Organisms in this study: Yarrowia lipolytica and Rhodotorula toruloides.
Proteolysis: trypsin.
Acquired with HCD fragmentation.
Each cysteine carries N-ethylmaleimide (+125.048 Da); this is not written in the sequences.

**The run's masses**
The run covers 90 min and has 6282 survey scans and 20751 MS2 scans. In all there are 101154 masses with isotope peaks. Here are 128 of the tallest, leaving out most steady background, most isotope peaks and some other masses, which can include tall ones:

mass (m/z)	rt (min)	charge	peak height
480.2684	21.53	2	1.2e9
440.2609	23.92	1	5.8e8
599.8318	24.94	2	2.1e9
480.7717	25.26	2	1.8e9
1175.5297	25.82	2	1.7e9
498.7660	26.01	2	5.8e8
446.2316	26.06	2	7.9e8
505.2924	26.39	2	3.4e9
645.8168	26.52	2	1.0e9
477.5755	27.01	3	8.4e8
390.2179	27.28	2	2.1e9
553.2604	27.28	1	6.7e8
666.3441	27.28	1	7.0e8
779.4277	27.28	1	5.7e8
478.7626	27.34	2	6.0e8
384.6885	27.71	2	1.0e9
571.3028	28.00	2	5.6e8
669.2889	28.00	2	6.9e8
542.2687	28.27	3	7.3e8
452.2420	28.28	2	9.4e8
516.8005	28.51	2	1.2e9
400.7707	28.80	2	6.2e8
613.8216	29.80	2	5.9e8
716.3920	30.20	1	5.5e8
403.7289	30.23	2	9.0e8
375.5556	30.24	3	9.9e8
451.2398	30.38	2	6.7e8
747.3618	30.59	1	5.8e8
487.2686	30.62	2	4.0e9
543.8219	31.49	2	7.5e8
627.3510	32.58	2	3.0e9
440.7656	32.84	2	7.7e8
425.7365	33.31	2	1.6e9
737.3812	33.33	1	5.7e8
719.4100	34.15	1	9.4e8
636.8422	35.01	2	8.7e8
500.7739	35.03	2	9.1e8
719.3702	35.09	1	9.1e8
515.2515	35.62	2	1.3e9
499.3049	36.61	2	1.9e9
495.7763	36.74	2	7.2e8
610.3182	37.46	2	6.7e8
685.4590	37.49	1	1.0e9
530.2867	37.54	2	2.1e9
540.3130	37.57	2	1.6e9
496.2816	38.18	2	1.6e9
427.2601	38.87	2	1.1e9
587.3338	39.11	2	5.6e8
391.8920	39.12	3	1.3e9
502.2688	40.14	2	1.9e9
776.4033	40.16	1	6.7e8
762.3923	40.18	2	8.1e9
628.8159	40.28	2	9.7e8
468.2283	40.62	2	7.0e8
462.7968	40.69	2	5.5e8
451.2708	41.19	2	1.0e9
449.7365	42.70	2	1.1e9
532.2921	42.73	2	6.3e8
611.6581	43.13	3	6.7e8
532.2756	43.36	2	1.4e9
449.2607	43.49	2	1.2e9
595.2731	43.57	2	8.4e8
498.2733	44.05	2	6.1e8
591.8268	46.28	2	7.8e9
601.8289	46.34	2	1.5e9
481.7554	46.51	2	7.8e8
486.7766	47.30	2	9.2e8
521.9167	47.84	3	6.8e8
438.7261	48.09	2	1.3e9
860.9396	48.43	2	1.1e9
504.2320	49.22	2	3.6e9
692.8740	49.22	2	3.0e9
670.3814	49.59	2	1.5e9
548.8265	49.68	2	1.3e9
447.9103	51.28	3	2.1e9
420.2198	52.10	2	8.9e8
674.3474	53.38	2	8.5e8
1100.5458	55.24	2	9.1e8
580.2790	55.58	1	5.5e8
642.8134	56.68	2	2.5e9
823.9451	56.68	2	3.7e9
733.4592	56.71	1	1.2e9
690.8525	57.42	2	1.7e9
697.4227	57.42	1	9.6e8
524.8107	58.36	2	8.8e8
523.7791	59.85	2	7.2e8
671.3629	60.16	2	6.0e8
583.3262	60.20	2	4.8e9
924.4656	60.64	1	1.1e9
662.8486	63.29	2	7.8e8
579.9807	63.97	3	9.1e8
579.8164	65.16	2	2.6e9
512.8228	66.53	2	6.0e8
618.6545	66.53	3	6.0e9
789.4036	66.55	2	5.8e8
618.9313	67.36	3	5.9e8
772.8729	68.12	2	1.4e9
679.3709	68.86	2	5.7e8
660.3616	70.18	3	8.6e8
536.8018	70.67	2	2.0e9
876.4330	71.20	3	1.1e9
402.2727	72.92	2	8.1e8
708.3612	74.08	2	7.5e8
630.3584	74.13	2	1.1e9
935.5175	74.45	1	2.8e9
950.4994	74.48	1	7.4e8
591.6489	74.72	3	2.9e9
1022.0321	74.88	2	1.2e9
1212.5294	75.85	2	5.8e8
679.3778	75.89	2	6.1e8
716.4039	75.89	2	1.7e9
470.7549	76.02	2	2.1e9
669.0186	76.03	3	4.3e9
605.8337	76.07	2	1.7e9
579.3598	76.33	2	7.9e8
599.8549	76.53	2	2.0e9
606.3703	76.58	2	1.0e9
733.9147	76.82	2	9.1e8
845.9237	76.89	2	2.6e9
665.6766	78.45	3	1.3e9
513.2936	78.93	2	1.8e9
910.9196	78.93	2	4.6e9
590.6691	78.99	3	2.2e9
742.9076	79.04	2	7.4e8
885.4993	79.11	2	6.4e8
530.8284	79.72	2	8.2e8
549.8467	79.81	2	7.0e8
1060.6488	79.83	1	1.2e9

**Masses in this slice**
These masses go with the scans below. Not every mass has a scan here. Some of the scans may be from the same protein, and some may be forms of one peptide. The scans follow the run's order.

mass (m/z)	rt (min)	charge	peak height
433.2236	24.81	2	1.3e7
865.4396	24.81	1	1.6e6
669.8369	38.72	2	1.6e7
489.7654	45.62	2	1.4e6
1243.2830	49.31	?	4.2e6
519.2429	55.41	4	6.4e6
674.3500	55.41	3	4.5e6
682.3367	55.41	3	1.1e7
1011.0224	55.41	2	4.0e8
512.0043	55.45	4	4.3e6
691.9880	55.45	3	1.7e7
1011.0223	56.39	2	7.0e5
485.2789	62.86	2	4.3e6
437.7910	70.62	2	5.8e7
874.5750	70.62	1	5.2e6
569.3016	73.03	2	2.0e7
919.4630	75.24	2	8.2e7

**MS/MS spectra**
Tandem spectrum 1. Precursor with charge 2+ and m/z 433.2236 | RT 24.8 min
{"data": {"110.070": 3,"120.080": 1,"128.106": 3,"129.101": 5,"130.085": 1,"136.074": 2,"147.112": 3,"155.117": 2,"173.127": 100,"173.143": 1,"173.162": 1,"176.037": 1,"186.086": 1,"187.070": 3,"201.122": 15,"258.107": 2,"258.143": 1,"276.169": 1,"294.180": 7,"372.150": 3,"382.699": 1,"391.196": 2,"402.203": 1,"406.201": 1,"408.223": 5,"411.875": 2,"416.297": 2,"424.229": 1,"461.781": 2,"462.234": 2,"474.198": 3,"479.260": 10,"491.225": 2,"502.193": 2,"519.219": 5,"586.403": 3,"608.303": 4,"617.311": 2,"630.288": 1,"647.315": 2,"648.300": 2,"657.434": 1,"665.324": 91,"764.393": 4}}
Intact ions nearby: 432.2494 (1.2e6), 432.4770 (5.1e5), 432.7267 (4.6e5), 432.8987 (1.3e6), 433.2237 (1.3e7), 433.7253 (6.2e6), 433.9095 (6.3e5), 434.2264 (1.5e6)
Ion assignments:
147.11 → y1
294.18 → y2
408.22 → y3
479.26 → y4
608.30 → y5
665.32 → y6
764.39 → y7
382.70 → y7++
201.12 → b2
258.14 → b3
129.10 → y1-H2O
130.09 → y1-NH3
276.17 → y2-H2O
391.20 → y3-NH3
462.23 → y4-NH3
647.32 → y6-H2O
648.30 → y6-NH3
173.13 → a2
186.09 → internal-AN
187.07 → internal-GE
258.11 → internal-GEA
372.15 → internal-GEAN
120.08 → imm. F
Peptide call: TVGEANFK - 0.99
Protein: UV excision repair protein RAD23 (FGENESH: predicted gene_2.59, A0A0K3C5Q2)

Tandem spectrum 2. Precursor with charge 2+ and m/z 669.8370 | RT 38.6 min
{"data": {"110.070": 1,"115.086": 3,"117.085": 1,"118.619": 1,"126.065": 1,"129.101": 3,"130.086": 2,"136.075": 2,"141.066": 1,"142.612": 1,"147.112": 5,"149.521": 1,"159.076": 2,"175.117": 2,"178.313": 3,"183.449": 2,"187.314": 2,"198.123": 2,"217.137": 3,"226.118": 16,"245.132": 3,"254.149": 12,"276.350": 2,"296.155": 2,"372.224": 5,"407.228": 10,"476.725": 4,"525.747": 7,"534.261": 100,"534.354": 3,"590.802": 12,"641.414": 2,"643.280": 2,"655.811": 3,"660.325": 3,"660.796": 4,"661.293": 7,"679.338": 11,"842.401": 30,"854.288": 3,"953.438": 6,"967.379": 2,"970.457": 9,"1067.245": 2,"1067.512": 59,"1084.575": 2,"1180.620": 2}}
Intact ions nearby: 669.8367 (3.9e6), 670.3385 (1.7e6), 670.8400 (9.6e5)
Ion assignments:
147.11 → y1
407.23 → y3
679.34 → y6
842.40 → y7
970.46 → y8
1067.51 → y9
534.26 → y9++
590.80 → y10++
159.08 → b2
660.33 → b6
129.10 → y1-H2O
130.09 → y1-NH3
953.44 → y8-NH3
476.73 → y8-H2O++
525.75 → y9-NH3++
141.07 → b2-H2O
254.15 → b3-H2O
198.12 → internal-PQ-CO
226.12 → internal-PQ
661.29 → internal-PQYGSQ
136.08 → imm. Y
Peptide call: ASLPQYGSQPYK - 0.99
Protein: BY PROTMAP: gi|647395577|emb|CDR37101.1| RHTO0S02e10792g1_1 [Rhodosporidium toruloides] (FGENESH: predicted gene_1.112, A0A0K3CAT2)

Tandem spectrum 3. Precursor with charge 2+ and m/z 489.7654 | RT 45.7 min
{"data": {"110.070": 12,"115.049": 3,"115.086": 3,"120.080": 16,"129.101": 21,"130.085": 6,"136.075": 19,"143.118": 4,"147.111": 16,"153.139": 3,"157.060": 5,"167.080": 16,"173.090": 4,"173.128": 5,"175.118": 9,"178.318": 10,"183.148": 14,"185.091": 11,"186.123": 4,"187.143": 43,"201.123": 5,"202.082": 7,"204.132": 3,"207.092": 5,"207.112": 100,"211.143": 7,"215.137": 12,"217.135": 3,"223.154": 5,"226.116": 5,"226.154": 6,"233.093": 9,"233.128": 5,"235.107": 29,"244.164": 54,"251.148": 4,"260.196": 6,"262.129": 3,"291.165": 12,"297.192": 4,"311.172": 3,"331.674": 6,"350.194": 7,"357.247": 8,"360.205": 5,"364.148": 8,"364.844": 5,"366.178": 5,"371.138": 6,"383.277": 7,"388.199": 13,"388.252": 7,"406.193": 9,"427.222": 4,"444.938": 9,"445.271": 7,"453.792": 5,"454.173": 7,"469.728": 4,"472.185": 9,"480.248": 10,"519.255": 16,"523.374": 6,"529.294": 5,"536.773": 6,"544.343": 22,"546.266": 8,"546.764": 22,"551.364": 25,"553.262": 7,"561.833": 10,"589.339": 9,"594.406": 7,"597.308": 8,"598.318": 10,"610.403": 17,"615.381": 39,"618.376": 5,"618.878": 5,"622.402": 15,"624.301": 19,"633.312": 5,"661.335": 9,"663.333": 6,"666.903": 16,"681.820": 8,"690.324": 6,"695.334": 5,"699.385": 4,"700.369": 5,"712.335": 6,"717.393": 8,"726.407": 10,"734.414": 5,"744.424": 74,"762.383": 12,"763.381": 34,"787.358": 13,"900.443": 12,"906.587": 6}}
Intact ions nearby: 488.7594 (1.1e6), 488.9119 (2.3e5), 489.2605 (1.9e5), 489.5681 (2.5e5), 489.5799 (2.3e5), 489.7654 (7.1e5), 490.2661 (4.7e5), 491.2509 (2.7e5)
Ion assignments:
147.11 → y1
260.20 → y2
388.25 → y4
244.16 → y5++
544.34 → y6
615.38 → y7
744.42 → y8
235.11 → b2
364.15 → b3
129.10 → y1-H2O
130.09 → y1-NH3
726.41 → y8-H2O
207.11 → a2
120.08 → imm. F
Peptide call: SFEAGVGALK - 0.99
Protein: Elongation of fatty acids protein (Rt10032_c14g5194, A0A511KLC2)

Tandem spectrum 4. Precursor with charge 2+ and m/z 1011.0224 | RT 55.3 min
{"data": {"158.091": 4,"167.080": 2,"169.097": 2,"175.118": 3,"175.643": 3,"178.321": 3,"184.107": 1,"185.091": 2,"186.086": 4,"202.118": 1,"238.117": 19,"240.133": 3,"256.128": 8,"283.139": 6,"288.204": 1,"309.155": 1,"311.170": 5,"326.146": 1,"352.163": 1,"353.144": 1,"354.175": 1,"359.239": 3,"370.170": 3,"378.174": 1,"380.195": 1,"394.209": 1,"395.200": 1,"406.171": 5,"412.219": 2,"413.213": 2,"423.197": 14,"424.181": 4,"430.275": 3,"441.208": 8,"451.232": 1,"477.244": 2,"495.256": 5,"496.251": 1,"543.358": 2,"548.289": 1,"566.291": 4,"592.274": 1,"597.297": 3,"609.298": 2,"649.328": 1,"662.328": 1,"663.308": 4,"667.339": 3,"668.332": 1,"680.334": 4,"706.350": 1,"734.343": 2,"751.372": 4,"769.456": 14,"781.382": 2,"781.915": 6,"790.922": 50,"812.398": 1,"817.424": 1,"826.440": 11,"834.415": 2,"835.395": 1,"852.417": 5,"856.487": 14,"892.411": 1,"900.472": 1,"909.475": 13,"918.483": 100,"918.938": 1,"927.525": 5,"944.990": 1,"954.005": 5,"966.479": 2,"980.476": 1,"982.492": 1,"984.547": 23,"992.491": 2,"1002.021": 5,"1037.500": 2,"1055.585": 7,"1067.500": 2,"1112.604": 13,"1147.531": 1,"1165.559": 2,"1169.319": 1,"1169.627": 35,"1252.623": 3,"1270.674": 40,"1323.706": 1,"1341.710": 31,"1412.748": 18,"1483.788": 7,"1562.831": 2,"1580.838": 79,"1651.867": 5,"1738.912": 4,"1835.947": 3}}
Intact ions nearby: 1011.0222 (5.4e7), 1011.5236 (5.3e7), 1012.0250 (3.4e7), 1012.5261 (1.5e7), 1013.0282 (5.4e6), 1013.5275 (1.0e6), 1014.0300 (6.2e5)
Ion assignments:
175.12 → y1
288.20 → y2
359.24 → y3
430.28 → y4
543.36 → y5
769.46 → y7
856.49 → y8
927.53 → y9
984.55 → y10
1055.59 → y11
1112.60 → y12
1169.63 → y13
1270.67 → y14
1341.71 → y15
1412.75 → y16
1483.79 → y17
1580.84 → y18
790.92 → y18++
1651.87 → y19
826.44 → y19++
1738.91 → y20
1835.95 → y21
918.48 → y21++
954.01 → y22++
186.09 → b2
283.14 → b3
370.17 → b4
441.21 → b5
609.30 → b7
680.33 → b8
751.37 → b9
852.42 → b10
1037.50 → b13
1165.56 → b15
548.29 → y12-NH3++
1323.71 → y15-H2O
1562.83 → y18-H2O
781.92 → y18-H2O++
909.48 → y21-H2O++
944.99 → y22-H2O++
352.16 → b4-H2O
353.14 → b4-NH3
423.20 → b5-H2O
424.18 → b5-NH3
592.27 → b7-NH3
662.33 → b8-H2O
663.31 → b8-NH3
734.34 → b9-NH3
834.42 → b10-H2O
835.40 → b10-NH3
892.41 → b11-NH3
158.09 → a2
413.21 → a5
1002.02 → parent-H2O++
167.08 → internal-PS-H2O
169.10 → internal-AP
185.09 → internal-PS
238.12 → internal-APS-H2O
240.13 → internal-APA
256.13 → internal-APS
311.17 → internal-APAA
412.22 → internal-PAAAT
495.26 → internal-PSAPAA
Peptide call: NAPSAPAAATGGAGASPELAALR - 0.99
Protein: UV excision repair protein RAD23 (FGENESH: predicted gene_2.59, A0A0K3C5Q2)

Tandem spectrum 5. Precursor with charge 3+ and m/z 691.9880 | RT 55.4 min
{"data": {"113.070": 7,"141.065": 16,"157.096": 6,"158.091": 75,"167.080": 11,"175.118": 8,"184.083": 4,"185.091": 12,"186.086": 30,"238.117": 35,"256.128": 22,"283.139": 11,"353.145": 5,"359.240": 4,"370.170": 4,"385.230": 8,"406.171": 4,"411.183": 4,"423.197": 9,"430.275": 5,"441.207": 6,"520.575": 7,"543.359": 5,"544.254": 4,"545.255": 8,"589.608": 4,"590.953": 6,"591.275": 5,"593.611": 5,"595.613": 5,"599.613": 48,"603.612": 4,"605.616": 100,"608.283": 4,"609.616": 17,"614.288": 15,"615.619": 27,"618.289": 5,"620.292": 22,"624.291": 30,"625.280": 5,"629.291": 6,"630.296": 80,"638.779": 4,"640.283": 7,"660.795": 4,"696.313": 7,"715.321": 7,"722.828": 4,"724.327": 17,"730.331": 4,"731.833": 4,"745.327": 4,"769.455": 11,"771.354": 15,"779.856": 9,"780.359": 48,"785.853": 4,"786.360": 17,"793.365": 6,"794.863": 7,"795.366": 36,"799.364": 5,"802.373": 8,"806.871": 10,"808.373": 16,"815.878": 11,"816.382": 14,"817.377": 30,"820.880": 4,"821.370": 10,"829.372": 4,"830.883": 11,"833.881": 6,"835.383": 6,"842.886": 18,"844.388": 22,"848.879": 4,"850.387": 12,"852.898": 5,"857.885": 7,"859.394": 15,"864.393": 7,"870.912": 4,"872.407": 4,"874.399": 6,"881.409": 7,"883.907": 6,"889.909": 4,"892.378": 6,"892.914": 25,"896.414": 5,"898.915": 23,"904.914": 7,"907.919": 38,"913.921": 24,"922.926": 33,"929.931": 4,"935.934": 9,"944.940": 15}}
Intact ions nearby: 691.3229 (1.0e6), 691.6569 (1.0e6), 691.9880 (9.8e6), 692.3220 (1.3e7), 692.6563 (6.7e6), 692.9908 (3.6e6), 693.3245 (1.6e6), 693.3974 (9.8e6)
Ion assignments: no assignments
Peptide call: unassigned

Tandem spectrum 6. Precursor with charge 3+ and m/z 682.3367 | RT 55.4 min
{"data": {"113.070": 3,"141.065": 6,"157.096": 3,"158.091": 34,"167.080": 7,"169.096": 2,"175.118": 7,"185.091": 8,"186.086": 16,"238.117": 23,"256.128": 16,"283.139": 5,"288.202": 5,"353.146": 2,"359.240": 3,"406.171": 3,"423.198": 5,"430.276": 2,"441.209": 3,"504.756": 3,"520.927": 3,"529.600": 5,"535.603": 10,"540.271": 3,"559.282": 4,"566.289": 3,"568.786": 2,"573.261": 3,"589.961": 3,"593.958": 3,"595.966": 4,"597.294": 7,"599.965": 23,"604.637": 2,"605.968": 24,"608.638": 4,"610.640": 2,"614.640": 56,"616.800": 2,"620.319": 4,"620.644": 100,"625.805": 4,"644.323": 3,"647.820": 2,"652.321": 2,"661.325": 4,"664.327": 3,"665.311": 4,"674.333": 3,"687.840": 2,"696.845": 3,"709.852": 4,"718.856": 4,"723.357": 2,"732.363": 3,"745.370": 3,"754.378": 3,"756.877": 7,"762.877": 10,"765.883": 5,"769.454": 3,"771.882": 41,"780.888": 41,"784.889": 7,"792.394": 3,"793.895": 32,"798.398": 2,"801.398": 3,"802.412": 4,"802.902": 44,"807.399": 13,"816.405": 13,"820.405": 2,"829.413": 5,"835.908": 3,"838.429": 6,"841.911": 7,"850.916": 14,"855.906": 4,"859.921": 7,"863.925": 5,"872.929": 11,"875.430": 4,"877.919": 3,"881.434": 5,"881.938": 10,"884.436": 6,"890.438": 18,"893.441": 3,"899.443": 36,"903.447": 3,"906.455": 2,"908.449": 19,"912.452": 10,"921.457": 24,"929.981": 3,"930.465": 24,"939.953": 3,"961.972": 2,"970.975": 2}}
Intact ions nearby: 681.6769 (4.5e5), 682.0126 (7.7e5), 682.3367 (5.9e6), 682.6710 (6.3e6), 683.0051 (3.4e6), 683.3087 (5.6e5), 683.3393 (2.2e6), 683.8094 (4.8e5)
Relative to scan 4, the neutral mass is about 23.96 Da heavier. Shared peaks include scan 4's b2, b3, b5, y1, y2, y3 and y4. Shifted by that mass, divided by the ion's charge: scan 4's y18++ to 802.90, y19++ to 838.43, y21++ to 930.47.
Ion assignments:
175.12 → y1
288.20 → y2
359.24 → y3
430.28 → y4
504.76 → y10++
540.27 → y11++
568.79 → y12++
597.29 → y13++
647.82 → y14++
718.86 → y16++
754.38 → y17++
802.90 → y18++
838.43 → y19++
881.94 → y20++
930.47 → y21++
620.64 → y21+++
644.32 → y22+++
186.09 → b2
283.14 → b3
441.21 → b5
674.33 → y15-H2O++
709.85 → y16-H2O++
745.37 → y17-H2O++
793.90 → y18-H2O++
829.41 → y19-H2O++
872.93 → y20-H2O++
921.46 → y21-H2O++
353.15 → b4-NH3
423.20 → b5-H2O
158.09 → a2
238.12 → internal-APS-H2O
256.13 → internal-APS
Peptide call: NAPSAPAAATGGAGASPELAALR and an aluminium ion in place of three protons (+23.958 Da), position not fixed by the fragments - 0.90
Protein: UV excision repair protein RAD23 (FGENESH: predicted gene_2.59, A0A0K3C5Q2)

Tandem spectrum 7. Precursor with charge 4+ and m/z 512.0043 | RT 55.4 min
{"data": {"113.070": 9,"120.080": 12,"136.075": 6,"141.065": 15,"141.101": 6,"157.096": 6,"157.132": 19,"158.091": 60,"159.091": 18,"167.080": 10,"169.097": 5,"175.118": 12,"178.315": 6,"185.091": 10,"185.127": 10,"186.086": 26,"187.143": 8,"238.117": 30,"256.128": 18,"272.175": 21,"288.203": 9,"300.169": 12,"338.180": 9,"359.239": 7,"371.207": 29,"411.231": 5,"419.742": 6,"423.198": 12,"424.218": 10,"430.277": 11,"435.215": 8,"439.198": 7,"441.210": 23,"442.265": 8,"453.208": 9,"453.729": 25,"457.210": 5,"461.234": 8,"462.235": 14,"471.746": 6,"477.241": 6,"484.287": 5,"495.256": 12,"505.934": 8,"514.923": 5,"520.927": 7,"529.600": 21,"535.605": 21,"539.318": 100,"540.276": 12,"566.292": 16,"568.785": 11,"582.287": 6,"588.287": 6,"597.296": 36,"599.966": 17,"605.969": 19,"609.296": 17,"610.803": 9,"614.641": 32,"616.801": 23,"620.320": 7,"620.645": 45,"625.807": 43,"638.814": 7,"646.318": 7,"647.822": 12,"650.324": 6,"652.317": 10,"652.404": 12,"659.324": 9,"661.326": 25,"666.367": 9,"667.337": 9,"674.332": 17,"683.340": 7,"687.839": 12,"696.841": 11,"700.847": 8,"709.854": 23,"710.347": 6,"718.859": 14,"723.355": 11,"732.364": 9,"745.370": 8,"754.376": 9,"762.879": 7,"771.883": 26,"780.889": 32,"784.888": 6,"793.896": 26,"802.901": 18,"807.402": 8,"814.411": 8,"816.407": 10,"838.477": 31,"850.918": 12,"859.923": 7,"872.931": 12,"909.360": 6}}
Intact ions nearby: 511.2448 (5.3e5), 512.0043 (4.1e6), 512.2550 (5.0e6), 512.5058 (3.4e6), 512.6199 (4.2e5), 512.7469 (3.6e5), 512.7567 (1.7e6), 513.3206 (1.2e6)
The same neutral mass as scan 6, in a different charge state and at about the same time. Recurring here: that scan's y4, y11++, y12++, y13++, y14++, y16++, y17++ and y18++.
Ion assignments:
175.12 → y1
288.20 → y2
359.24 → y3
430.28 → y4
540.28 → y11++
568.79 → y12++
597.30 → y13++
647.82 → y14++
683.34 → y15++
718.86 → y16++
754.38 → y17++
802.90 → y18++
186.09 → b2
441.21 → b5
609.30 → b7
588.29 → y13-H2O++
638.81 → y14-H2O++
674.33 → y15-H2O++
709.85 → y16-H2O++
710.35 → y16-NH3++
745.37 → y17-H2O++
793.90 → y18-H2O++
872.93 → y20-H2O++
423.20 → b5-H2O
158.09 → a2
238.12 → internal-APS-H2O
256.13 → internal-APS
424.22 → internal-PSAPA
495.26 → internal-PSAPAA
Peptide call: NAPSAPAAATGGAGASPELAALR, carrying an aluminium ion in place of three protons (+23.958 Da) at an undetermined site - 0.90
Protein: UV excision repair protein RAD23 (FGENESH: predicted gene_2.59, A0A0K3C5Q2)

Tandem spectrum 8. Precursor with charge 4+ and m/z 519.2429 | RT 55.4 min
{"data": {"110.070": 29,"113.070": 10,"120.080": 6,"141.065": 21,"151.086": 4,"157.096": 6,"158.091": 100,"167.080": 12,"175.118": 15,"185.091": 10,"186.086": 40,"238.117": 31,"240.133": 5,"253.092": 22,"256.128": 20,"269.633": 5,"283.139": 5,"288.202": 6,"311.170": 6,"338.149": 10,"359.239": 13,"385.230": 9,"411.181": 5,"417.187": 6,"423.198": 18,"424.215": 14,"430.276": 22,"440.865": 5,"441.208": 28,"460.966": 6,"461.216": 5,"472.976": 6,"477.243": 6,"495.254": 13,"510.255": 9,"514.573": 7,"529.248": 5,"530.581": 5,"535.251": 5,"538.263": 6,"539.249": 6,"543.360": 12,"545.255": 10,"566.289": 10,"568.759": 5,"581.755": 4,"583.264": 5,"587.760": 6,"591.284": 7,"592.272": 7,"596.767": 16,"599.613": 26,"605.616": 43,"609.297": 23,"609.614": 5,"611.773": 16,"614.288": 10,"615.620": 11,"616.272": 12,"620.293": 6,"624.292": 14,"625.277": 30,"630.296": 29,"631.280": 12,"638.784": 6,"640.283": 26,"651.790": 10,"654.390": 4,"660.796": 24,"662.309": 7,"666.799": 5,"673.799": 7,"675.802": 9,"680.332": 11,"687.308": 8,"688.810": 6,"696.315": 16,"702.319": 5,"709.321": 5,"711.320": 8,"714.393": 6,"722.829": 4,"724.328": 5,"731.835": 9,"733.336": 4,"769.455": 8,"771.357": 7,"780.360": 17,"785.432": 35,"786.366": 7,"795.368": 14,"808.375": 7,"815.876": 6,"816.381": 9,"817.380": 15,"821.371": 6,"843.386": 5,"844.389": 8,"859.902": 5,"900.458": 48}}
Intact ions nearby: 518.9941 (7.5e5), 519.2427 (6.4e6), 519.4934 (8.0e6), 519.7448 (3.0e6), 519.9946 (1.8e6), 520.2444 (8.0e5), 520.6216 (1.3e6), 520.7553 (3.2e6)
Ion assignments: no assignments
Peptide call: no confident match

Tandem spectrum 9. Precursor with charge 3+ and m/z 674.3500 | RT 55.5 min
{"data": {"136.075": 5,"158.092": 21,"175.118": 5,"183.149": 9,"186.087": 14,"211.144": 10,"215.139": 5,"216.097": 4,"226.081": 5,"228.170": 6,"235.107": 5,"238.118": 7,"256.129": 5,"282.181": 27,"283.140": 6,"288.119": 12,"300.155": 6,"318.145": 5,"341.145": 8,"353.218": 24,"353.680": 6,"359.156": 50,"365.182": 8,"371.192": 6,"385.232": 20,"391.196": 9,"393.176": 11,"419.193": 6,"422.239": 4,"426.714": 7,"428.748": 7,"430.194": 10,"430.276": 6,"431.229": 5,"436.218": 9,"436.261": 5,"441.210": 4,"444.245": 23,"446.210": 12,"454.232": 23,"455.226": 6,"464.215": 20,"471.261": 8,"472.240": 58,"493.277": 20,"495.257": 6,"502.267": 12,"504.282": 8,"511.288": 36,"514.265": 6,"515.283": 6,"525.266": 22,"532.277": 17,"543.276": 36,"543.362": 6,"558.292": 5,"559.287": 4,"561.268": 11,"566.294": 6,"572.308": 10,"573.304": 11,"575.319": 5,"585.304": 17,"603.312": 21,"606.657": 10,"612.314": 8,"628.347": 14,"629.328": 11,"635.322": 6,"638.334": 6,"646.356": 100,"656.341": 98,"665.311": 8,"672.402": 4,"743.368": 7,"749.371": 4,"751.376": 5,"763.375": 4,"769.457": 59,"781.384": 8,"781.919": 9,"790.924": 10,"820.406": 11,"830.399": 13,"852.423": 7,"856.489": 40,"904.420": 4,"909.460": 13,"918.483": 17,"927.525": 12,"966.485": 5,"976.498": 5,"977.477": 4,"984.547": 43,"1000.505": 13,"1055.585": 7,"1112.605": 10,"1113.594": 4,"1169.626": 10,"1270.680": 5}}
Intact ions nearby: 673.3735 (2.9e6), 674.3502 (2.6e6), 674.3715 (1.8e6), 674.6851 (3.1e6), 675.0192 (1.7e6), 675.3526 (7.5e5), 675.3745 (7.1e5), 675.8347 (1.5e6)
Same neutral mass as scan 4, at another charge and at about the same time. The peaks in common include that scan's y9, y10, y11, y12, y13, y14, y18++ and y21++.
Ion assignments:
175.12 → y1
430.28 → y4
543.36 → y5
672.40 → y6
769.46 → y7
385.23 → y7++
856.49 → y8
428.75 → y8++
927.53 → y9
984.55 → y10
1055.59 → y11
1112.61 → y12
1169.63 → y13
1270.68 → y14
790.92 → y18++
918.48 → y21++
186.09 → b2
283.14 → b3
441.21 → b5
751.38 → b9
852.42 → b10
781.92 → y18-H2O++
158.09 → a2
216.10 → internal-TGG
238.12 → internal-APS-H2O
256.13 → internal-APS
495.26 → internal-PSAPAA
Peptide call: NAPSAPAAATGGAGASPELAALR - 0.99
Protein: UV excision repair protein RAD23 (FGENESH: predicted gene_2.59, A0A0K3C5Q2)

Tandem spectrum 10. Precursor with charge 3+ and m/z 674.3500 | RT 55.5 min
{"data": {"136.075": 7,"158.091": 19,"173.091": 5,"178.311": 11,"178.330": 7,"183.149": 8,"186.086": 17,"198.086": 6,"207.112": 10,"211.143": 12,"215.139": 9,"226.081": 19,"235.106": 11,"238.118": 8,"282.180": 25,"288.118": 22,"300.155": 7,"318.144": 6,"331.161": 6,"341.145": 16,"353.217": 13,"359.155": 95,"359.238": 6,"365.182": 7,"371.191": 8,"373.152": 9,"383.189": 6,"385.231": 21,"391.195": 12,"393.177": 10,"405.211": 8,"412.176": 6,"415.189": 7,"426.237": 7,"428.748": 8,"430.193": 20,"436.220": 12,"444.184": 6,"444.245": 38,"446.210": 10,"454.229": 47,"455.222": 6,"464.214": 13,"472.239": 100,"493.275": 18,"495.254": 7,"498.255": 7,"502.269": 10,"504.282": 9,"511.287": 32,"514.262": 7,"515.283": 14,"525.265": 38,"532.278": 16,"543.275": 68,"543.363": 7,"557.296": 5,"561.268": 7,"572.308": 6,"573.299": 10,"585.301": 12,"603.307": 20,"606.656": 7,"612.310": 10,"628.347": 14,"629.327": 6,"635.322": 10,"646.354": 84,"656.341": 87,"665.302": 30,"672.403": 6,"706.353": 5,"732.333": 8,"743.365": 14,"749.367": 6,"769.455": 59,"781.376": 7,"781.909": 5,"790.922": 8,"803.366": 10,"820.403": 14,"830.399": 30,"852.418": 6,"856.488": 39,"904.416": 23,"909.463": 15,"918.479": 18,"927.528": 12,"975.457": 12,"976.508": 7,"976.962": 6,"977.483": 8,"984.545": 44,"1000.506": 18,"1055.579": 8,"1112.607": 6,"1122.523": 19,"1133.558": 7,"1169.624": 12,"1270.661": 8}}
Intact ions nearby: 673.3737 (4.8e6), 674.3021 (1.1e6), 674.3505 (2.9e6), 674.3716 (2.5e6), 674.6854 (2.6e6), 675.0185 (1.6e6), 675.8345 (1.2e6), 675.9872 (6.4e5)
The same precursor as scan 9 and at about the same time. Shared peaks include that scan's y9, y10, y11, y12, y13, y14, y18++ and y21++.
Ion assignments:
359.24 → y3
543.36 → y5
672.40 → y6
769.46 → y7
385.23 → y7++
856.49 → y8
428.75 → y8++
927.53 → y9
984.55 → y10
1055.58 → y11
1112.61 → y12
1169.62 → y13
1270.66 → y14
790.92 → y18++
918.48 → y21++
186.09 → b2
852.42 → b10
781.91 → y18-H2O++
158.09 → a2
Peptide call: NAPSAPAAATGGAGASPELAALR - 0.99
Protein: UV excision repair protein RAD23 (FGENESH: predicted gene_2.59, A0A0K3C5Q2)

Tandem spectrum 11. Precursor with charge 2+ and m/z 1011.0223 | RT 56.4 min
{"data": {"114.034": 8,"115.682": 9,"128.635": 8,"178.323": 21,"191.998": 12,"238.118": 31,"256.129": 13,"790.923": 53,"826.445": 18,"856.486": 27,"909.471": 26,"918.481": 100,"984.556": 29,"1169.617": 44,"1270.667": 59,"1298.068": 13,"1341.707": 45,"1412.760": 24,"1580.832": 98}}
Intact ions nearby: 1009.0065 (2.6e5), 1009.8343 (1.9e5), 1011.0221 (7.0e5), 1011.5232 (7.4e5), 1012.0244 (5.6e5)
Same precursor as scan 4. Recurring here: scan 4's y13, y14, y15, y16, y18, y18++, y19++ and y21++.
Ion assignments:
856.49 → y8
984.56 → y10
1169.62 → y13
1270.67 → y14
1341.71 → y15
1412.76 → y16
1580.83 → y18
790.92 → y18++
826.45 → y19++
918.48 → y21++
909.47 → y21-H2O++
238.12 → internal-APS-H2O
256.13 → internal-APS
Peptide call: NAPSAPAAATGGAGASPELAALR - 0.90
Protein: UV excision repair protein RAD23 (FGENESH: predicted gene_2.59, A0A0K3C5Q2)

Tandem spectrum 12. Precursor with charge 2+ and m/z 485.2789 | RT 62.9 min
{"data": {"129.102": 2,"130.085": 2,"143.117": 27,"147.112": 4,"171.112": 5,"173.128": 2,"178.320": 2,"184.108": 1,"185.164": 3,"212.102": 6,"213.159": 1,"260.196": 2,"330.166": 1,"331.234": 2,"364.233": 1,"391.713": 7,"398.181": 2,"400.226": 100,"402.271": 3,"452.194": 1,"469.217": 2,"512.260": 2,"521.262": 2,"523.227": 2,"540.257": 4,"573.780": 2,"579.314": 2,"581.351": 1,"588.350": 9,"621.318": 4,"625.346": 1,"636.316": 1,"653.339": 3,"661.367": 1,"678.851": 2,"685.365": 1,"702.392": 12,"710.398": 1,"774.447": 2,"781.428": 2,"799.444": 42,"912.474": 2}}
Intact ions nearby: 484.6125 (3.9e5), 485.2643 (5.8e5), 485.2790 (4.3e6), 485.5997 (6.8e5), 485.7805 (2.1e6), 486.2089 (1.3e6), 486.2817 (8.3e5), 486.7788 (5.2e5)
Ion assignments:
147.11 → y1
260.20 → y2
331.23 → y3
402.27 → y4
588.35 → y5
702.39 → y6
799.44 → y7
400.23 → y7++
171.11 → b2
129.10 → y1-H2O
130.09 → y1-NH3
685.37 → y6-NH3
391.71 → y7-NH3++
621.32 → b6-H2O
143.12 → a2
184.11 → internal-PN-CO
212.10 → internal-PN
398.18 → internal-PNW
469.22 → internal-PNWA
540.26 → internal-PNWAA
653.34 → internal-PNWAAL
Peptide call: GLPNWAALK - 0.99
Protein: RHTO0S19e00980g1_1 (RHTO0S_19e00980g, A0A061BH03)

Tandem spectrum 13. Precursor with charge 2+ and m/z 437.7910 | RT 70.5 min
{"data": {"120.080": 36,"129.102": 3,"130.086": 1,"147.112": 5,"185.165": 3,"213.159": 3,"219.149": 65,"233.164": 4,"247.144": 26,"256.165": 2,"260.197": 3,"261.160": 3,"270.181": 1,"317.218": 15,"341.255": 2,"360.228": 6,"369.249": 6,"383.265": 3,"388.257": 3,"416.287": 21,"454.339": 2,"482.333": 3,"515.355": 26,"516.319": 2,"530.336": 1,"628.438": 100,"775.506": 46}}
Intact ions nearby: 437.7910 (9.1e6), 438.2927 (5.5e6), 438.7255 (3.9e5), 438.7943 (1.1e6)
Ion assignments:
147.11 → y1
260.20 → y2
317.22 → y3
416.29 → y4
515.36 → y5
628.44 → y6
775.51 → y7
388.26 → y7++
247.14 → b2
360.23 → b3
129.10 → y1-H2O
130.09 → y1-NH3
219.15 → a2
185.17 → internal-LV-CO
213.16 → internal-LV
233.16 → internal-FL-CO
256.17 → internal-VVG
261.16 → internal-FL
270.18 → internal-VGL
369.25 → internal-LVVG
120.08 → imm. F
Peptide call: VFLVVGLK - 0.99
Protein: BY PROTMAP: gi|472585733|gb|EMS23284.1| ribosomal protein L1 superfamily protein [Rhodosporidium toruloides NP11] gi|647400578|emb|CDR46175.1| RHTO0S12e01244g1_1 [Rhodosporidium toruloides] (FGENESH: predicted gene_14.206, A0A0K3CQR5)

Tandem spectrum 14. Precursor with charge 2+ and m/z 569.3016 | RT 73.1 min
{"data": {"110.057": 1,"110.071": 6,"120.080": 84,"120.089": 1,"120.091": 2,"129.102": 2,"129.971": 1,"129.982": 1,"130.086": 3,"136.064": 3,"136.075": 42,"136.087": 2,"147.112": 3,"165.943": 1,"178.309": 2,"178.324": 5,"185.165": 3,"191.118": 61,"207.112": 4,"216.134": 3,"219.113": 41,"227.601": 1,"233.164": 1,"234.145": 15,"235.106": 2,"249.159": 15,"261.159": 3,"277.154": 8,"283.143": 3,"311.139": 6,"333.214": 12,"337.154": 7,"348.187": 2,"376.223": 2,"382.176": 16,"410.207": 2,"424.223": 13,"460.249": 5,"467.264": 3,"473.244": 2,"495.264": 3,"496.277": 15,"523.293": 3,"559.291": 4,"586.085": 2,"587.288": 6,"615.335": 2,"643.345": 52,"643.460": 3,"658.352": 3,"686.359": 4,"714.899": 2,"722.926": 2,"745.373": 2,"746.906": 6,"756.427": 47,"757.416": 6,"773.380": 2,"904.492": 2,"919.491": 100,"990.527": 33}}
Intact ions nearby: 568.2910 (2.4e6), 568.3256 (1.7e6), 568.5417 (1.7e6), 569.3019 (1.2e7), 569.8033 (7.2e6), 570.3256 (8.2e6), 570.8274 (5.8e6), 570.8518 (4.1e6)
Ion assignments:
147.11 → y1
234.15 → y2
333.21 → y3
496.28 → y4
643.35 → y5
756.43 → y6
919.49 → y7
460.25 → y7++
990.53 → y8
219.11 → b2
382.18 → b3
495.26 → b4
129.10 → y1-H2O
130.09 → y1-NH3
216.13 → y2-H2O
191.12 → a2
467.26 → a4
207.11 → internal-AY-CO
233.16 → internal-LF-CO
235.11 → internal-AY
249.16 → internal-YL-CO
261.16 → internal-LF
277.15 → internal-YL
283.14 → internal-FY-CO
311.14 → internal-FY
410.21 → internal-FYV
424.22 → internal-YLF
523.29 → internal-LFYV
587.29 → internal-YLFY
120.08 → imm. F
136.08 → imm. Y
Peptide call: FAYLFYVSK - 0.99
Protein: Elongation of fatty acids protein (Rt10032_c14g5194, A0A511KLC2)

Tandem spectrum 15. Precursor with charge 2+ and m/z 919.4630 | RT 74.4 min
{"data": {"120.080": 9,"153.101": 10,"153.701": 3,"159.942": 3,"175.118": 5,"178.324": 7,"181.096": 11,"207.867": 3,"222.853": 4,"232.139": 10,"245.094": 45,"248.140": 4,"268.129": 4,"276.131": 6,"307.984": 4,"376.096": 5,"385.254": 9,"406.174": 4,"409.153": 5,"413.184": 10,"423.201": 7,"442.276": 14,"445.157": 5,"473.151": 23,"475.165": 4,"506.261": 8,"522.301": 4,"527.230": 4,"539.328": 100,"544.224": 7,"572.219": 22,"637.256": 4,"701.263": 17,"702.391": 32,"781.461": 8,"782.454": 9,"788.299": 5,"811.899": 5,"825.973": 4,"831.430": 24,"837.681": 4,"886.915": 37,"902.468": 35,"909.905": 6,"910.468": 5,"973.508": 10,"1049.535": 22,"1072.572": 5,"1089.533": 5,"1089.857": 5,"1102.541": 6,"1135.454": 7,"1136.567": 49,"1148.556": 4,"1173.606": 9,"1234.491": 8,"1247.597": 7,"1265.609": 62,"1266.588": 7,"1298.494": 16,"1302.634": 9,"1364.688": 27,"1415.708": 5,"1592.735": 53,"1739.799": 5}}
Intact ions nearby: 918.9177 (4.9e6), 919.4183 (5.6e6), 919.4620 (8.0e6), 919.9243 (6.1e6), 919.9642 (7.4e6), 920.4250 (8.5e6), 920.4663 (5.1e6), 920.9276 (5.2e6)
Ion assignments:
973.51 → y9
1102.54 → y10
1173.61 → y11
1302.63 → y12
1415.71 → y13
276.13 → b2
423.20 → b3
406.17 → b3-NH3
248.14 → a2
910.47 → parent-H2O++
120.08 → imm. F
Peptide call: QFFIEAEPTETVADLK - 0.90
Protein: UV excision repair protein RAD23 (FGENESH: predicted gene_2.59, A0A0K3C5Q2)

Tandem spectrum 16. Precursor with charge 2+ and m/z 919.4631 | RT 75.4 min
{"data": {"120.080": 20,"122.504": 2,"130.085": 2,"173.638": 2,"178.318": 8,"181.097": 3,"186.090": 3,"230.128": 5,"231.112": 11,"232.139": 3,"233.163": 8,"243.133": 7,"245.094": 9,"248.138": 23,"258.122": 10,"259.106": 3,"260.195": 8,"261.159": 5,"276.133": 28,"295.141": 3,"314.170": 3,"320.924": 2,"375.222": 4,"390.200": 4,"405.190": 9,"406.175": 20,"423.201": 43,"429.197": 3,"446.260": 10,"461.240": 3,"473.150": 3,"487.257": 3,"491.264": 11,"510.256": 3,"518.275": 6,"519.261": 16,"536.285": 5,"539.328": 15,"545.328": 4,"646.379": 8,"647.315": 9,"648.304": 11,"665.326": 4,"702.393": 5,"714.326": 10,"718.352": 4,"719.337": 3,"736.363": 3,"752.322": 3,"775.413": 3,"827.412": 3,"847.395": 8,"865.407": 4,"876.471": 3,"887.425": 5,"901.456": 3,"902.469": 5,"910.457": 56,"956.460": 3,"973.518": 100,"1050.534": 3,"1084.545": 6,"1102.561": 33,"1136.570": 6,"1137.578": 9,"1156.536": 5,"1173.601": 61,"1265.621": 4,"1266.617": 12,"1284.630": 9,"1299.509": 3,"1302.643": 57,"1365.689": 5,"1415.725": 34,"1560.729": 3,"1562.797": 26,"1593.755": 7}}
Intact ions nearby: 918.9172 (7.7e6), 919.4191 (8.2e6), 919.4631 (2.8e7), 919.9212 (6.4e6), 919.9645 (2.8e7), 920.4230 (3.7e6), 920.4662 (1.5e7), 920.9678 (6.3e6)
The same precursor as scan 15. The peaks in common include that scan's b2, b3, y9, y10, y11, y12 and y13.
Ion assignments:
260.20 → y2
375.22 → y3
446.26 → y4
545.33 → y5
646.38 → y6
775.41 → y7
876.47 → y8
973.52 → y9
487.26 → y9++
1102.56 → y10
1173.60 → y11
1302.64 → y12
1415.73 → y13
1562.80 → y14
276.13 → b2
423.20 → b3
536.29 → b4
665.33 → b5
736.36 → b6
865.41 → b7
130.09 → y1-NH3
1084.55 → y10-H2O
1284.63 → y12-H2O
258.12 → b2-H2O
259.11 → b2-NH3
405.19 → b3-H2O
406.18 → b3-NH3
518.28 → b4-H2O
519.26 → b4-NH3
647.32 → b5-H2O
648.30 → b5-NH3
718.35 → b6-H2O
719.34 → b6-NH3
847.40 → b7-H2O
1560.73 → b14-H2O
248.14 → a2
910.46 → parent-H2O++
233.16 → internal-FI-CO
243.13 → internal-IE
261.16 → internal-FI
295.14 → internal-FF
314.17 → internal-IEA
390.20 → internal-FIE
429.20 → internal-PTET
461.24 → internal-FIEA
120.08 → imm. F
Peptide call: QFFIEAEPTETVADLK - 0.99
Protein: UV excision repair protein RAD23 (FGENESH: predicted gene_2.59, A0A0K3C5Q2)

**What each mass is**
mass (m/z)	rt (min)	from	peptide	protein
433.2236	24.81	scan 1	TVGEANFK	UV excision repair protein RAD23 (A0A0K3C5Q2)
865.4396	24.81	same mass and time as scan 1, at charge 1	TVGEANFK	UV excision repair protein RAD23 (A0A0K3C5Q2)
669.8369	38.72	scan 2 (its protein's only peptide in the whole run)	ASLPQYGSQPYK	BY PROTMAP: gi|647395577|emb|CDR37101.1| RHTO0S02e10792g1_1 [Rhodosporidium toruloides] (A0A0K3CAT2) (rests on one peptide)
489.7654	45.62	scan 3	SFEAGVGALK	Elongation of fatty acids protein (A0A511KLC2)
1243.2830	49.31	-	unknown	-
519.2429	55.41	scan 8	unknown	-
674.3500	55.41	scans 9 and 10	NAPSAPAAATGGAGASPELAALR	UV excision repair protein RAD23 (A0A0K3C5Q2)
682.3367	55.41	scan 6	NAPSAPAAATGGAGASPELAALR + an aluminium ion in place of three protons (+23.958 Da) (site open)	UV excision repair protein RAD23 (A0A0K3C5Q2)
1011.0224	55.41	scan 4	NAPSAPAAATGGAGASPELAALR	UV excision repair protein RAD23 (A0A0K3C5Q2)
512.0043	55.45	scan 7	NAPSAPAAATGGAGASPELAALR plus an aluminium ion in place of three protons (+23.958 Da), site not determined	UV excision repair protein RAD23 (A0A0K3C5Q2)
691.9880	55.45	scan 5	unknown	-
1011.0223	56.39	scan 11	NAPSAPAAATGGAGASPELAALR	UV excision repair protein RAD23 (A0A0K3C5Q2)
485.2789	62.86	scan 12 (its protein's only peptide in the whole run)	GLPNWAALK	RHTO0S19e00980g1_1 (A0A061BH03) (rests on one peptide)
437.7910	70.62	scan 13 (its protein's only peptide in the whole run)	VFLVVGLK	BY PROTMAP: gi|472585733|gb|EMS23284.1| ribosomal protein L1 superfamily protein [Rhodosporidium toruloides NP11] gi|647400578|emb|CDR46175.1| RHTO0S12e01244g1_1 [Rhodosporidium toruloides] (A0A0K3CQR5) (rests on one peptide)
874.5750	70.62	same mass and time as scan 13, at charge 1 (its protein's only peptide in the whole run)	VFLVVGLK	BY PROTMAP: gi|472585733|gb|EMS23284.1| ribosomal protein L1 superfamily protein [Rhodosporidium toruloides NP11] gi|647400578|emb|CDR46175.1| RHTO0S12e01244g1_1 [Rhodosporidium toruloides] (A0A0K3CQR5) (rests on one peptide)
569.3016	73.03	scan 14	FAYLFYVSK	Elongation of fatty acids protein (A0A511KLC2)
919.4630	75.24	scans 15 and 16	QFFIEAEPTETVADLK	UV excision repair protein RAD23 (A0A0K3C5Q2)

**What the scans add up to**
- Scans 1, 4, 6, 7, 9, 10, 11, 15 and 16: 3 peptides of UV excision repair protein RAD23 (FGENESH: predicted gene_2.59, A0A0K3C5Q2). These scans cover residues 13-28, 56-63 and 250-272 of its 403 residues.
- Scans 3 and 14: 2 peptides of Elongation of fatty acids protein (Rt10032_c14g5194, A0A511KLC2). These scans cover residues 137-145 and 262-271 of its 329 residues.